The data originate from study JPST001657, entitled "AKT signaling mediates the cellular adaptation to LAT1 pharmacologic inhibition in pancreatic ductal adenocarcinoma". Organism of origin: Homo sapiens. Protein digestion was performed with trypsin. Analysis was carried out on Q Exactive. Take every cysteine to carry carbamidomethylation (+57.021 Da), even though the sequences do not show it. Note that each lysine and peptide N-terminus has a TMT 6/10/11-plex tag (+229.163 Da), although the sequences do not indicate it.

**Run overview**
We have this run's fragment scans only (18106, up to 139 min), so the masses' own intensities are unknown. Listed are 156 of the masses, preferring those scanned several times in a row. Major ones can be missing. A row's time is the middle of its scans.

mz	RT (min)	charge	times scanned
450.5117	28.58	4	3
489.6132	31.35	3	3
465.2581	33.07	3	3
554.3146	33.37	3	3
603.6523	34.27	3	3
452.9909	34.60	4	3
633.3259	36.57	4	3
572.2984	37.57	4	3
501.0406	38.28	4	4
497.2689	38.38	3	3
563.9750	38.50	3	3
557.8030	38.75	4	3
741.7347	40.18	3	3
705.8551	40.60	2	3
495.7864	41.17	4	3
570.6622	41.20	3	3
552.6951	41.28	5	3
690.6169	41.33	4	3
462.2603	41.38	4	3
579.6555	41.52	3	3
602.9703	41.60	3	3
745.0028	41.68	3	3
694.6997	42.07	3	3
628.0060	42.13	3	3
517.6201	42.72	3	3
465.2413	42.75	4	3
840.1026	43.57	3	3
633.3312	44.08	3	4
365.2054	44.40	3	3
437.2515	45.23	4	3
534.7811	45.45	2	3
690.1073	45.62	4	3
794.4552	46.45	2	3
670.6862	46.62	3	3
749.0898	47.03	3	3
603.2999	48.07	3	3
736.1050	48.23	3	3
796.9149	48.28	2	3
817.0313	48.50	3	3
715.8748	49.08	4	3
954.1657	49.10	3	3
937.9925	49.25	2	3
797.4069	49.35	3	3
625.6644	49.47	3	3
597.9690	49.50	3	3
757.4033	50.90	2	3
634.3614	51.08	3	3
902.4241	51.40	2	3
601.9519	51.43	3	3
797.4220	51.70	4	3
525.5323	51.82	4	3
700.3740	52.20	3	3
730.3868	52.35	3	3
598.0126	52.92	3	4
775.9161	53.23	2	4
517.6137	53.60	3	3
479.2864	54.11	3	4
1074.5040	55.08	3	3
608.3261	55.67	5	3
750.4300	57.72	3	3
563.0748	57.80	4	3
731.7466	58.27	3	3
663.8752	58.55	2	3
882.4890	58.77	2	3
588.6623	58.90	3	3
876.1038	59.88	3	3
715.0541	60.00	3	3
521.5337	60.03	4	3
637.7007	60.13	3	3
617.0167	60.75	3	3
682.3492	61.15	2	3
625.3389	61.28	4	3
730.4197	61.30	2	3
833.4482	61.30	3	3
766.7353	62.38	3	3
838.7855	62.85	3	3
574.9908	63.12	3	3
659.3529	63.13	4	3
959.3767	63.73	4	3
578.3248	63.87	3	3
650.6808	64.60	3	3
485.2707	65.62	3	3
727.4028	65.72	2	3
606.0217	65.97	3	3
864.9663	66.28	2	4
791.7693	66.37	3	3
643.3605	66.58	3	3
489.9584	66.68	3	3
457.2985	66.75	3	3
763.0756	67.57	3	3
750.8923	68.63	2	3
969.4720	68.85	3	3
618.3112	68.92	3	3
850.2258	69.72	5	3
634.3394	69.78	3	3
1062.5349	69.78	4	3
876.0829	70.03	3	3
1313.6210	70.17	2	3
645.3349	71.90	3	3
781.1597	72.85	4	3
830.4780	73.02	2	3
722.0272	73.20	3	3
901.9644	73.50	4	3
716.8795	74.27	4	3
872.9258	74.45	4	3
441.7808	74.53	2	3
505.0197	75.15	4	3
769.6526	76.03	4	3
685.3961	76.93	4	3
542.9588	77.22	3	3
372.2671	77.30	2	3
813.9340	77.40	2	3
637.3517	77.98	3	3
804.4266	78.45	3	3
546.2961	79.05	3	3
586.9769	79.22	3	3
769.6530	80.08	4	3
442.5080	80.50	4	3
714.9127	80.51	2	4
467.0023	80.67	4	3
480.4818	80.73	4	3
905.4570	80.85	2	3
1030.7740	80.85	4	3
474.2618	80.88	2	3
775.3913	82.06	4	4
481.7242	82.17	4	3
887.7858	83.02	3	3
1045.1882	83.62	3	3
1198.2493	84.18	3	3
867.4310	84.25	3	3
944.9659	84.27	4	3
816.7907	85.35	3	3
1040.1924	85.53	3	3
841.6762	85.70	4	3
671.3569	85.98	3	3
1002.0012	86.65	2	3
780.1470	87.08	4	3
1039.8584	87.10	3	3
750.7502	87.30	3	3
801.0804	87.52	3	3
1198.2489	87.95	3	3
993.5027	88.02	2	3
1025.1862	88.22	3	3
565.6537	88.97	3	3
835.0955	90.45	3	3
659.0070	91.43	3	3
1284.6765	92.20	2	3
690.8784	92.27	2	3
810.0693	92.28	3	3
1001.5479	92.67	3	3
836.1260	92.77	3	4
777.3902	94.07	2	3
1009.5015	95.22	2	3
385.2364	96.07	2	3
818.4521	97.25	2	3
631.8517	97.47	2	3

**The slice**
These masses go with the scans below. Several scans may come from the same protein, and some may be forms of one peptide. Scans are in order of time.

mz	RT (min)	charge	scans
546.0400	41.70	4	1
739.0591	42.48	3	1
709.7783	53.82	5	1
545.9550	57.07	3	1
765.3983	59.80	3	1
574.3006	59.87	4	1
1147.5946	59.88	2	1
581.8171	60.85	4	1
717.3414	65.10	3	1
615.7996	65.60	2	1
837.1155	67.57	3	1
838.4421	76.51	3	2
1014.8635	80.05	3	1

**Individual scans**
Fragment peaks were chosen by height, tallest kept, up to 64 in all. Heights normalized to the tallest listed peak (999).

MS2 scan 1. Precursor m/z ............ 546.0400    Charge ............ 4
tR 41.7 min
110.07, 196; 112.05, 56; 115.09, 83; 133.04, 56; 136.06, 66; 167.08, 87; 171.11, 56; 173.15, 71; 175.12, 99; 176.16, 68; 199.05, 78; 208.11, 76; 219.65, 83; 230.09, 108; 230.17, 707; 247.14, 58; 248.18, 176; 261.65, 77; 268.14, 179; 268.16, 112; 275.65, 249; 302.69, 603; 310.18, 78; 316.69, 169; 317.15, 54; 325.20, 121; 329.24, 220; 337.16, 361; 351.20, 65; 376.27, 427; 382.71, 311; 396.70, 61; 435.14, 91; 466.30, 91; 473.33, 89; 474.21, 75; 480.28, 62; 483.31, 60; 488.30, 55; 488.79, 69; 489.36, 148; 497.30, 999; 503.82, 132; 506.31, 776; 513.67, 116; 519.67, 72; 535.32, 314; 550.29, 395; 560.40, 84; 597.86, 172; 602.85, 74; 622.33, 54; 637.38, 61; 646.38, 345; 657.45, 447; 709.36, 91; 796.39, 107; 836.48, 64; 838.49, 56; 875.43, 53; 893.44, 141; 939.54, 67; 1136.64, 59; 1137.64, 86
Putative peptide: VHS[Phospho]PCPTSGSEKK (prob. 99%)
Source protein: RNA-binding region-containing protein 3 (RNPC3, Q96LT9)
Ions assigned: [(376.27, "y1"), (503.82, "y5++"), (597.86, "y7++"), (646.38, "y8++"), (329.24, "b1"), (466.30, "b2"), (317.15, "b3++"), (637.38, "y8-H2O++"), (535.32, "b3-H3PO4"), (268.16, "b3-H3PO4++"), (316.69, "b4-H3PO4++"), (396.70, "b5-H3PO4++"), (110.07, "imm H"), (133.04, "imm C(cam)"), (230.17, "tag ion")]

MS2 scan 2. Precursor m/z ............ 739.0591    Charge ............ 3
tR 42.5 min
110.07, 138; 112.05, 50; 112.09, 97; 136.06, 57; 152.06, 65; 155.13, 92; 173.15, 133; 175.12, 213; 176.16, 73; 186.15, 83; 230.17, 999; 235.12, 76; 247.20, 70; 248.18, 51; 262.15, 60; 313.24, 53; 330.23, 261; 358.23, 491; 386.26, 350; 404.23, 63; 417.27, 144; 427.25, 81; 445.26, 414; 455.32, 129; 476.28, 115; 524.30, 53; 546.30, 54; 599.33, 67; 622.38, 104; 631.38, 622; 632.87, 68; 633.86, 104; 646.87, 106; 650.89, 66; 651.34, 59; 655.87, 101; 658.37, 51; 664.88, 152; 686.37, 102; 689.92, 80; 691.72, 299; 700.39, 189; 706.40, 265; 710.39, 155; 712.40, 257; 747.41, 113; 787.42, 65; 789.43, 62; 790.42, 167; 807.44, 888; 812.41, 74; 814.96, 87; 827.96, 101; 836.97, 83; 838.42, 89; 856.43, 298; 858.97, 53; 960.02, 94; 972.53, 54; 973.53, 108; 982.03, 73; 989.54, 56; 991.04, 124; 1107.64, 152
Putative peptide: QSPGSTS[Phospho]PKPPHTLSR (prob. 95%)
Source protein: Ribosomal RNA-processing protein 8 (RRP8, O43159)
Ions assigned: [(175.12, "y1"), (262.15, "y2"), (476.28, "y4"), (710.39, "y6"), (807.44, "y7"), (404.23, "y7++"), (631.38, "y9++"), (358.23, "b1"), (445.26, "b2"), (599.33, "b4"), (686.37, "b5"), (787.42, "b6"), (789.43, "y7-H2O"), (790.42, "y7-NH3"), (622.38, "y9-H2O++"), (836.97, "y14-H3PO4++"), (427.25, "b2-H2O"), (524.30, "b3-H2O"), (856.43, "b7-H3PO4"), (655.87, "b9-H3PO4++"), (330.23, "a1"), (417.27, "a2"), (658.37, "a5"), (706.40, "p-H3PO4+++"), (235.12, "int(PH)"), (455.32, "int(PK)"), (546.30, "int(PPHTL)"), (110.07, "imm H"), (112.09, "imm R-NH3"), (230.17, "tag ion")]

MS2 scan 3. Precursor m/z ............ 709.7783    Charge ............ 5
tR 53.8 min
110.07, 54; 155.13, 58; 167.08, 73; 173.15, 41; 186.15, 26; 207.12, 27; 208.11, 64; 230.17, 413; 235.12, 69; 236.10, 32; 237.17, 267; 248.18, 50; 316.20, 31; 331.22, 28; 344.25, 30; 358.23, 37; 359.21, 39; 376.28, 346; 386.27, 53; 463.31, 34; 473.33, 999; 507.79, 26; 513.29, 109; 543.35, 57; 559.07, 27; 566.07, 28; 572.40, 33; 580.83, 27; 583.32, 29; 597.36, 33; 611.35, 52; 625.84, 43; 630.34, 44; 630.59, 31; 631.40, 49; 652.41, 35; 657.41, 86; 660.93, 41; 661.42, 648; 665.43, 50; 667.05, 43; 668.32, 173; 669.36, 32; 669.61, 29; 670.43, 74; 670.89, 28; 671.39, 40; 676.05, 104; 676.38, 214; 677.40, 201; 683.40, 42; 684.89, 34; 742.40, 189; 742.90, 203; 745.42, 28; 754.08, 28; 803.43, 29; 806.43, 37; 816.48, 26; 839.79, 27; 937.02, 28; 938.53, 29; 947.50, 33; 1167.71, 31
Putative peptide: EGHDKPVFN[Deamidated]GAGKPHS[Phospho]STSSPSVPK (prob. 80%); or something unlisted (prob. 20%)
Source protein: Protein SPT2 homolog (SPTY2D1, Q68D10), if the peptide is right
Ions assigned: [(376.28, "y1"), (473.33, "y2"), (237.17, "y2++"), (572.40, "y3"), (359.21, "b1"), (668.32, "b4"), (513.29, "b5++"), (611.35, "b7++"), (684.89, "b8++"), (742.40, "b9++"), (806.43, "b11++"), (676.05, "b13+++"), (754.08, "b15+++"), (507.79, "y8-NH3++"), (331.22, "a1"), (207.12, "int(PH-CO)"), (235.12, "int(PH)"), (543.35, "int(GAGK)"), (110.07, "imm H"), (230.17, "tag ion"), (676.38, "b13+++ 13C"), (742.90, "b9++ 13C")]

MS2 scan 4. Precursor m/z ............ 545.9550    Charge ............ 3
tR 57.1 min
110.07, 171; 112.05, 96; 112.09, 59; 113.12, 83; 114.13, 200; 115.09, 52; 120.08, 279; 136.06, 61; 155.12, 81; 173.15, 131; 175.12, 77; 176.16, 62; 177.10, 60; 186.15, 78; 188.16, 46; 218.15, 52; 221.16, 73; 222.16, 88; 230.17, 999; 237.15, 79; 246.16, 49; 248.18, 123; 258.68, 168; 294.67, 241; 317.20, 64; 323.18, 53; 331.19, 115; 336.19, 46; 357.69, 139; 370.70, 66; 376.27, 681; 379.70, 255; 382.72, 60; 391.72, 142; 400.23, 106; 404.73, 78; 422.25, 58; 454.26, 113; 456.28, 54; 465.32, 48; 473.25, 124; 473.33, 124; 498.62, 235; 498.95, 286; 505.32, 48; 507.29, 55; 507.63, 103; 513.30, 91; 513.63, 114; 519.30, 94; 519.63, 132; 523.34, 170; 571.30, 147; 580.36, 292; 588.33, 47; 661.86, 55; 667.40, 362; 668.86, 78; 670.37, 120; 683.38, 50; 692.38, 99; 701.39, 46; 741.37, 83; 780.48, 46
Putative peptide: SRDT[Phospho]SLSGFK (prob. 90%); or SRDTS[Phospho]LSGFK (prob. 10%)
Localization is not certain.
Source protein: Solute carrier family 12 member 7 (SLC12A7, Q9Y666)
Ions assigned (best match): [(376.27, "y1"), (523.34, "y2"), (580.36, "y3"), (667.40, "y4"), (780.48, "y5"), (317.20, "b1"), (237.15, "b2++"), (588.33, "b3"), (294.67, "b3++"), (456.28, "b2-NH3"), (571.30, "b3-NH3"), (336.19, "b4-H3PO4++"), (379.70, "b5-H3PO4++"), (513.30, "p-H3PO4+++"), (112.09, "imm R-NH3"), (120.08, "imm F"), (230.17, "tag ion"), (513.63, "p-H3PO4+++ 13C")]

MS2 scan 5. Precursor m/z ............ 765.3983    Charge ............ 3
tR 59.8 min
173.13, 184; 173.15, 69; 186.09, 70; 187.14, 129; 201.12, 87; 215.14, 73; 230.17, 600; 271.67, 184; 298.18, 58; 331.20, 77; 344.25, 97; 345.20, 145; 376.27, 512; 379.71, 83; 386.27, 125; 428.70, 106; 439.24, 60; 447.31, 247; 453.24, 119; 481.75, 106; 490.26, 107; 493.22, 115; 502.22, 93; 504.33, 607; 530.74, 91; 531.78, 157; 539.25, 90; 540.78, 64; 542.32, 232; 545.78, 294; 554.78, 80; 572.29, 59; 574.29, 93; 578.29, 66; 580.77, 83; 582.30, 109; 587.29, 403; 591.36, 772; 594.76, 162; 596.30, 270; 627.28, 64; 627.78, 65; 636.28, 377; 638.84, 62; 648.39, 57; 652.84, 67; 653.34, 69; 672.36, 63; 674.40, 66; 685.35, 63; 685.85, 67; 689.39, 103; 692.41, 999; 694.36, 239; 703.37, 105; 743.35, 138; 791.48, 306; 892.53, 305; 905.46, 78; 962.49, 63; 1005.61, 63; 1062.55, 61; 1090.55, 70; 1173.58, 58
Putative peptide: RSS[Phospho]FSEGQTLTVTSGAK (prob. 70%); or RS[Phospho]SFSEGQTLTVTSGAK (prob. 30%)
Localization is not certain.
Source protein: Run domain Beclin-1-interacting and cysteine-rich domain-containing protein (RUBCN, Q92622)
Ions assigned (best match): [(376.27, "y1"), (447.31, "y2"), (504.33, "y3"), (591.36, "y4"), (692.41, "y5"), (791.48, "y6"), (892.53, "y7"), (1005.61, "y8"), (386.27, "b1"), (502.22, "b6++"), (530.74, "b7++"), (594.76, "b8++"), (674.40, "y5-H2O"), (542.32, "b3-H3PO4"), (271.67, "b3-H3PO4++"), (689.39, "b4-H3PO4"), (345.20, "b4-H3PO4++"), (428.70, "b5-H2O++"), (905.46, "b6-H3PO4"), (453.24, "b6-H3PO4++"), (493.22, "b6-H2O++"), (962.49, "b7-H3PO4"), (481.75, "b7-H3PO4++"), (1090.55, "b8-H3PO4"), (545.78, "b8-H3PO4++"), (596.30, "b9-H3PO4++"), (636.28, "b9-H2O++"), (652.84, "b10-H3PO4++"), (703.37, "b11-H3PO4++"), (743.35, "b11-H2O++"), (173.13, "int(TV-CO)"), (186.09, "int(GQ)"), (187.14, "int(TL-CO)"), (201.12, "int(TV)"), (215.14, "int(TL)"), (230.17, "tag ion"), (653.34, "b10-H3PO4++ 13C")]

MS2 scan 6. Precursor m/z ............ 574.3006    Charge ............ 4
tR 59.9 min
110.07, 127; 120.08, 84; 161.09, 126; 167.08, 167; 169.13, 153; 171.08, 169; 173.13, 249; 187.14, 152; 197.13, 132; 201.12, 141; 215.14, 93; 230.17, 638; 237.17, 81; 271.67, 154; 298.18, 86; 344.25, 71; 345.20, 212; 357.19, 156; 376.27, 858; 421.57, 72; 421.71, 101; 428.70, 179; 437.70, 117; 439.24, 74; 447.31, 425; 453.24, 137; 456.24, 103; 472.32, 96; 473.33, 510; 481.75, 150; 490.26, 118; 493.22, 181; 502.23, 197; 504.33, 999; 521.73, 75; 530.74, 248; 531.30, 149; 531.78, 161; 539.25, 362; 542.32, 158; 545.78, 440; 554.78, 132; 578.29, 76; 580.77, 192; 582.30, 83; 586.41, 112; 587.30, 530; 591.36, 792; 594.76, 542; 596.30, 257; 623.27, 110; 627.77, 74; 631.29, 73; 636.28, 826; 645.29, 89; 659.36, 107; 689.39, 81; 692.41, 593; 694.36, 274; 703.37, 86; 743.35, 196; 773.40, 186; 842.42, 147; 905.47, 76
Putative peptide: RSS[Phospho]FSEGQTLTVTSGAK (prob. 60%); or RS[Phospho]SFSEGQTLTVTSGAK (prob. 40%)
Localization is not certain.
Source protein: Run domain Beclin-1-interacting and cysteine-rich domain-containing protein (RUBCN, Q92622)
Ions assigned (best match): [(376.27, "y1"), (447.31, "y2"), (504.33, "y3"), (591.36, "y4"), (692.41, "y5"), (437.70, "b5++"), (502.23, "b6++"), (530.74, "b7++"), (594.76, "b8++"), (645.29, "b9++"), (542.32, "b3-H3PO4"), (623.27, "b3-NH3"), (271.67, "b3-H3PO4++"), (689.39, "b4-H3PO4"), (345.20, "b4-H3PO4++"), (428.70, "b5-H2O++"), (905.47, "b6-H3PO4"), (453.24, "b6-H3PO4++"), (493.22, "b6-H2O++"), (481.75, "b7-H3PO4++"), (521.73, "b7-H2O++"), (545.78, "b8-H3PO4++"), (596.30, "b9-H3PO4++"), (636.28, "b9-H2O++"), (703.37, "b11-H3PO4++"), (743.35, "b11-H2O++"), (173.13, "int(TV-CO)"), (187.14, "int(TL-CO)"), (197.13, "int(TL-H2O)"), (201.12, "int(TV)"), (215.14, "int(TL)"), (120.08, "imm F"), (230.17, "tag ion")]

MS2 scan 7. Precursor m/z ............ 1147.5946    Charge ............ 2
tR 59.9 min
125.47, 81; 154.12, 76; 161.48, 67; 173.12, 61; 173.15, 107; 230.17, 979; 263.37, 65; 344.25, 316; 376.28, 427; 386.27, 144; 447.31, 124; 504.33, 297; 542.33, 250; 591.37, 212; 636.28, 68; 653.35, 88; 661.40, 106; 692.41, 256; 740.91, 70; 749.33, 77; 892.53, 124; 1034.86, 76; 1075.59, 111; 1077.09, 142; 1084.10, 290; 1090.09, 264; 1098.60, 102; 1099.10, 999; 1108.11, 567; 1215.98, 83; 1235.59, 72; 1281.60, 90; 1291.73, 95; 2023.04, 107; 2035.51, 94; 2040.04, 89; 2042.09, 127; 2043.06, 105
Putative peptide: RSS[Phospho]FSEGQTLTVTSGAK (prob. 50%); or RS[Phospho]SFSEGQTLTVTSGAK (prob. 25%); or RSSFS[Phospho]EGQTLTVTSGAK (prob. 20%)
Localization is not certain.
Source protein: Run domain Beclin-1-interacting and cysteine-rich domain-containing protein (RUBCN, Q92622)
Ions assigned (best match): [(376.28, "y1"), (447.31, "y2"), (504.33, "y3"), (591.37, "y4"), (692.41, "y5"), (892.53, "y7"), (1291.73, "y11"), (386.27, "b1"), (542.33, "b3-H3PO4"), (636.28, "b9-H2O++"), (1098.60, "p-H3PO4++"), (230.17, "tag ion")]

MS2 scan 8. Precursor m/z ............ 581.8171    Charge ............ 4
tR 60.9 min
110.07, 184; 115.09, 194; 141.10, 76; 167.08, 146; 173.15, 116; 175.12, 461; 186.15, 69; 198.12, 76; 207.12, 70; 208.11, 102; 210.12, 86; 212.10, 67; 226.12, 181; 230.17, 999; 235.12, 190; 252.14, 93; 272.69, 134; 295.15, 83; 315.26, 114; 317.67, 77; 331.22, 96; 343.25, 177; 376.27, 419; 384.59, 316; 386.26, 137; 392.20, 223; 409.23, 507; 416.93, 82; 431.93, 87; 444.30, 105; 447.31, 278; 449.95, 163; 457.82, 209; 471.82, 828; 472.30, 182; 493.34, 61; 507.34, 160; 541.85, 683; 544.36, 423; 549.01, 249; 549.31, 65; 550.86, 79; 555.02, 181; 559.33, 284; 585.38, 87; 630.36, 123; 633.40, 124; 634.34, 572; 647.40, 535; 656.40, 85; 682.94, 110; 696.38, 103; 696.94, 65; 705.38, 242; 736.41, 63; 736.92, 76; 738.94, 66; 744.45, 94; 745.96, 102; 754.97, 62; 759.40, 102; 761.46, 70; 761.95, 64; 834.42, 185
Putative peptide: LELKAS[Phospho]PNVEAPQPHR (prob. 99%)
Source protein: Lipopolysaccharide-responsive and beige-like anchor protein (LRBA, P50851)
Ions assigned: [(175.12, "y1"), (409.23, "y3"), (634.34, "y5"), (317.67, "y5++"), (705.38, "y6"), (834.42, "y7"), (343.25, "b1"), (472.30, "b2"), (585.38, "b3"), (471.82, "b4++"), (507.34, "b5++"), (696.38, "b8++"), (295.15, "y2-NH3"), (392.20, "y3-NH3"), (541.85, "b6-H3PO4++"), (630.36, "b7-H2O++"), (647.40, "b8-H3PO4++"), (696.94, "b9-H3PO4++"), (736.92, "b9-H2O++"), (315.26, "a1"), (444.30, "a2"), (198.12, "int(PQ-CO)"), (207.12, "int(PH-CO)"), (212.10, "int(PN)"), (226.12, "int(PQ)"), (235.12, "int(PH)"), (110.07, "imm H"), (230.17, "tag ion")]

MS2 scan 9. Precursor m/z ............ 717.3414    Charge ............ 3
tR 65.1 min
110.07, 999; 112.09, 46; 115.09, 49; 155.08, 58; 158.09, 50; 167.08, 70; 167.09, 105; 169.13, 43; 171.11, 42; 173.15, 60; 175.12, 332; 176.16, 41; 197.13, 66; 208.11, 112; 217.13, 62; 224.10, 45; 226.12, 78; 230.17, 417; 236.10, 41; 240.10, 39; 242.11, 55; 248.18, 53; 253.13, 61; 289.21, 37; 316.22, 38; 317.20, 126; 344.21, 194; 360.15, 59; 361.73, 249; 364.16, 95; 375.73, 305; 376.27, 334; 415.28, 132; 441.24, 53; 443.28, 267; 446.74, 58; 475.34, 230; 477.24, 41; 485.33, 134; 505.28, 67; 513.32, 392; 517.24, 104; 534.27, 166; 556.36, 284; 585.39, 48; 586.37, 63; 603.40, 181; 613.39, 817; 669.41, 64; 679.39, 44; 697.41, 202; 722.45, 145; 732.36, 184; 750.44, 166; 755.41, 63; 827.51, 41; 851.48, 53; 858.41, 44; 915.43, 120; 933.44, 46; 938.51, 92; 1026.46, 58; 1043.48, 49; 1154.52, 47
Putative peptide: NVLGHMQQGGS[Phospho]PTPFDR (prob. 95%)
Source protein: ATP-dependent 6-phosphofructokinase, muscle type (PFKM, P08237)
Ions assigned: [(175.12, "y1"), (534.27, "y4"), (732.36, "y6"), (344.21, "b1"), (443.28, "b2"), (556.36, "b3"), (613.39, "b4"), (750.44, "b5"), (375.73, "b5++"), (441.24, "b6++"), (505.28, "b7++"), (158.09, "y1-NH3"), (517.24, "y4-NH3"), (858.41, "y8-H3PO4"), (915.43, "y9-H3PO4"), (1043.48, "y10-H3PO4"), (316.22, "a1"), (415.28, "a2"), (585.39, "a4"), (722.45, "a5"), (171.11, "int(LG)"), (360.15, "int(PFD)"), (110.07, "imm H"), (112.09, "imm R-NH3"), (230.17, "tag ion")]

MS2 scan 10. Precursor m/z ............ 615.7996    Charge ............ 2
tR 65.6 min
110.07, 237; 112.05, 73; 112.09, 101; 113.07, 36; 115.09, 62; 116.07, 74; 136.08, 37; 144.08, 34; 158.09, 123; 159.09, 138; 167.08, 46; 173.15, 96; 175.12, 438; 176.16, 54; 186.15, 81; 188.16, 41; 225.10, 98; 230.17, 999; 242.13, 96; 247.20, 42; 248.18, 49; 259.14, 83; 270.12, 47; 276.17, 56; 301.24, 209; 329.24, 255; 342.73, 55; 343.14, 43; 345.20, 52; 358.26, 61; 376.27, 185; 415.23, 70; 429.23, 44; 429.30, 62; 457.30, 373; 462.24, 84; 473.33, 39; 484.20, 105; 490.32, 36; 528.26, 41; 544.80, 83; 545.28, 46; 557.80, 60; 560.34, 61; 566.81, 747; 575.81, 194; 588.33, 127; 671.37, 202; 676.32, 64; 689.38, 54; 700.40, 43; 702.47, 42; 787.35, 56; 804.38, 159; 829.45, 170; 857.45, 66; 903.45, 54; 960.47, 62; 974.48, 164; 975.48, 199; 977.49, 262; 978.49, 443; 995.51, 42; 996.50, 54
Putative peptide: VQMT[Phospho]WTR (prob. 99%)
Source protein: Solute carrier family 12 member 7 (SLC12A7, Q9Y666)
Ions assigned: [(175.12, "y1"), (276.17, "y2"), (462.24, "y3"), (329.24, "b1"), (457.30, "b2"), (588.33, "b3"), (158.09, "y1-NH3"), (259.14, "y2-NH3"), (545.28, "y4-H3PO4"), (676.32, "y5-H3PO4"), (804.38, "y6-H3PO4"), (671.37, "b4-H3PO4"), (857.45, "b5-H3PO4"), (301.24, "a1"), (429.30, "a2"), (560.34, "a3"), (566.81, "p-H3PO4++"), (112.09, "imm R-NH3"), (159.09, "imm W"), (230.17, "tag ion")]

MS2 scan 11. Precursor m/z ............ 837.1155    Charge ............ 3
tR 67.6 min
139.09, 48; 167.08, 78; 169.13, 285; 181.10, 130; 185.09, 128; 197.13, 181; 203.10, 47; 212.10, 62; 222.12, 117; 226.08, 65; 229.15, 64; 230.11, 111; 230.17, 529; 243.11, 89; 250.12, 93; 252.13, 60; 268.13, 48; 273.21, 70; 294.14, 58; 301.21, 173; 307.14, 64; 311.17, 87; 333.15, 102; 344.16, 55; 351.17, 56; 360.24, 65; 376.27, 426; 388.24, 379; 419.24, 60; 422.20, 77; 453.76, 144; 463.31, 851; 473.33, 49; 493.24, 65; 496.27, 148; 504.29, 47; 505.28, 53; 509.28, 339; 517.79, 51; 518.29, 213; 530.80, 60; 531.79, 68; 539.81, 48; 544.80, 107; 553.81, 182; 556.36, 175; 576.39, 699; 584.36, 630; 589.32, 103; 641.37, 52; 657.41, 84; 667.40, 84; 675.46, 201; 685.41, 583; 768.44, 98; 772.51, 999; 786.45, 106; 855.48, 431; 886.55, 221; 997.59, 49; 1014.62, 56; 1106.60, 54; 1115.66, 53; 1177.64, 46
Putative peptide: ASPVTTS[Phospho]PTAATTQNPVLSK (prob. 95%)
Source protein: Isoform 3 of Ligand-dependent corepressor (LCOR, Q96JN0-3) (or a close relative)
Ions assigned: [(376.27, "y1"), (463.31, "y2"), (576.39, "y3"), (675.46, "y4"), (772.51, "y5"), (886.55, "y6"), (1014.62, "y7"), (1115.66, "y8"), (301.21, "b1"), (388.24, "b2"), (584.36, "b4"), (685.41, "b5"), (786.45, "b6"), (997.59, "y7-NH3"), (667.40, "b5-H2O"), (768.44, "b6-H2O"), (855.48, "b7-H3PO4"), (273.21, "a1"), (360.24, "a2"), (556.36, "a4"), (657.41, "a5"), (167.08, "int(SP-H2O)"), (169.13, "int(PV-CO)"), (185.09, "int(SP)"), (197.13, "int(PV)"), (203.10, "int(TT)"), (212.10, "int(NP)"), (230.11, "int(TQ)"), (243.11, "int(QN)"), (311.17, "int(NPV)"), (344.16, "int(TQN)"), (230.17, "tag ion")]

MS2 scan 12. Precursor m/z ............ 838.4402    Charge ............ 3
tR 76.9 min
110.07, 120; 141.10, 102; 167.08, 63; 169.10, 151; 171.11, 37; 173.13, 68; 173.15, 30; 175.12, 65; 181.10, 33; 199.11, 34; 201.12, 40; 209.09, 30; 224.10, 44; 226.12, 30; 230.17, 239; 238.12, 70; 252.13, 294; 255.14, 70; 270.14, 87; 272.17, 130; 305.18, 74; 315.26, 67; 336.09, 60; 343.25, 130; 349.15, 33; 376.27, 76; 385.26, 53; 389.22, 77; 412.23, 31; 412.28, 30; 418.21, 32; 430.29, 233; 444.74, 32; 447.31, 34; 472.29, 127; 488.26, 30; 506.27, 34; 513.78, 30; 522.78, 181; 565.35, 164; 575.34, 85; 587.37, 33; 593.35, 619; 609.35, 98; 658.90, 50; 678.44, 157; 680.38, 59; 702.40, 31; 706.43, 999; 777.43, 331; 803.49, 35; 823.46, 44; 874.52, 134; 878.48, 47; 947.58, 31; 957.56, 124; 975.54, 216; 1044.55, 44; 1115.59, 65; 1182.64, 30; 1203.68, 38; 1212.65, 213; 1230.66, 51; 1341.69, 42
Putative peptide: LSYLPATVEPAS[Phospho]PTPAHSLPR (prob. 99%)
Source protein: Sphingosine kinase 2 (SPHK2, Q9NRA0)
Ions assigned: [(175.12, "y1"), (272.17, "y2"), (385.26, "y3"), (472.29, "y4"), (609.35, "y5"), (305.18, "y5++"), (680.38, "y6"), (777.43, "y7"), (389.22, "y7++"), (878.48, "y8"), (975.54, "y9"), (343.25, "b1"), (430.29, "b2"), (593.35, "b3"), (706.43, "b4"), (803.49, "b5"), (874.52, "b6"), (1203.68, "b9"), (255.14, "y2-NH3"), (1044.55, "y10-H3PO4"), (522.78, "y10-H3PO4++"), (1115.59, "y11-H3PO4"), (1212.65, "y12-H3PO4"), (1341.69, "y13-H3PO4"), (412.28, "b2-H2O"), (575.34, "b3-H2O"), (957.56, "b7-H2O"), (315.26, "a1"), (565.35, "a3"), (678.44, "a4"), (141.10, "int(PA-CO)"), (169.10, "int(PA)"), (171.11, "int(PT-CO)"), (173.13, "int(TV-CO)"), (181.10, "int(PT-H2O)"), (199.11, "int(PT)"), (201.12, "int(TV)"), (252.13, "int(PAT-H2O)"), (270.14, "int(PAT)"), (336.09, "int(PAS[Phospho])"), (506.27, "int(PAHSL)"), (110.07, "imm H"), (230.17, "tag ion")]

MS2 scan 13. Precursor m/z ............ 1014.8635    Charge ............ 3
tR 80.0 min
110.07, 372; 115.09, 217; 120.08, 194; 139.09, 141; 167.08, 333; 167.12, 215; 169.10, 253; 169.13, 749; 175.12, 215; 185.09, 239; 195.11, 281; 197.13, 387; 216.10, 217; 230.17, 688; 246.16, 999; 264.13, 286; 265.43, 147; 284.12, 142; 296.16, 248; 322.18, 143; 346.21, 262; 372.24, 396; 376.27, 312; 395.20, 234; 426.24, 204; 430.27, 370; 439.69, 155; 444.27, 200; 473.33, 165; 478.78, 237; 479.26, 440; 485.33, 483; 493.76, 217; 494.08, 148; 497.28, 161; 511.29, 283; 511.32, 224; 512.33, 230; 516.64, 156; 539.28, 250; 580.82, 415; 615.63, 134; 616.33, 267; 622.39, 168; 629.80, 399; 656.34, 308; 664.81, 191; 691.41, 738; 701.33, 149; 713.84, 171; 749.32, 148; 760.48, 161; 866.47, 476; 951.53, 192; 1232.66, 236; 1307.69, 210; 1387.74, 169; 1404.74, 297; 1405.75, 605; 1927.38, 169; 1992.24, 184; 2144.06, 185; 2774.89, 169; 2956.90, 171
Putative peptide: AALHS[Phospho]PVSEGAPVIPPSSGLPLPTPDAR (prob. 99%)
Source protein: Sphingosine kinase 2 (SPHK2, Q9NRA0)
Ions assigned: [(175.12, "y1"), (246.16, "y2"), (656.34, "y6"), (866.47, "y8"), (1307.69, "y13"), (1404.74, "y14"), (372.24, "b2"), (485.33, "b3"), (622.39, "b4"), (395.20, "b5++"), (629.80, "b10++"), (713.84, "b12++"), (691.41, "b5-H3PO4"), (346.21, "b5-H3PO4++"), (444.27, "b7-H3PO4++"), (580.82, "b10-H3PO4++"), (616.33, "b11-H3PO4++"), (284.12, "int(PDA)"), (296.16, "int(PTP)"), (322.18, "int(ALH)"), (539.28, "int(PPSSGL)"), (110.07, "imm H"), (230.17, "tag ion")]

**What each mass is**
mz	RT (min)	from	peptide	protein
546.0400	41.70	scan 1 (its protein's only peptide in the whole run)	VHS[Phospho]PCPTSGSEKK	RNPC3 (rests on one peptide)
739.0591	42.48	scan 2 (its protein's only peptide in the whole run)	QSPGSTS[Phospho]PKPPHTLSR	RRP8 (rests on one peptide)
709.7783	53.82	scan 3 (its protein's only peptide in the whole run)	EGHDKPVFN[Deamidated]GAGKPHS[Phospho]STSSPSVPK (uncertain)	SPTY2D1, if the peptide is right (rests on one peptide)
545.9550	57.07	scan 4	SRDT[Phospho]SLSGFK (site uncertain)	SLC12A7
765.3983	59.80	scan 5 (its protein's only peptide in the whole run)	RSS[Phospho]FSEGQTLTVTSGAK (site uncertain)	RUBCN (rests on one peptide)
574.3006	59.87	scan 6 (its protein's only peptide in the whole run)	RSS[Phospho]FSEGQTLTVTSGAK (site uncertain)	RUBCN (rests on one peptide)
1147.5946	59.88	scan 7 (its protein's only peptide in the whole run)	RSS[Phospho]FSEGQTLTVTSGAK (site uncertain)	RUBCN (rests on one peptide)
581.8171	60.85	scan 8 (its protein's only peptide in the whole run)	LELKAS[Phospho]PNVEAPQPHR	LRBA (rests on one peptide)
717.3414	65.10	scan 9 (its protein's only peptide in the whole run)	NVLGHMQQGGS[Phospho]PTPFDR	PFKM (rests on one peptide)
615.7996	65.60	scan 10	VQMT[Phospho]WTR	SLC12A7
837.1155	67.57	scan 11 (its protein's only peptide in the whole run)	ASPVTTS[Phospho]PTAATTQNPVLSK	LCOR (or a close relative) (rests on one peptide)
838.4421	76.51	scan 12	LSYLPATVEPAS[Phospho]PTPAHSLPR	SPHK2
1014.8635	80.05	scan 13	AALHS[Phospho]PVSEGAPVIPPSSGLPLPTPDAR	SPHK2

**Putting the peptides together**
- Scans 4 and 10: 2 peptides of Solute carrier family 12 member 7 (SLC12A7, Q9Y666). These scans cover residues 977-983 and 993-1002 of its 1083 residues.
- Scans 12 and 13: 2 peptides of Sphingosine kinase 2 (SPHK2, Q9NRA0). These scans cover residues 376-396 and 480-507 of its 654 residues.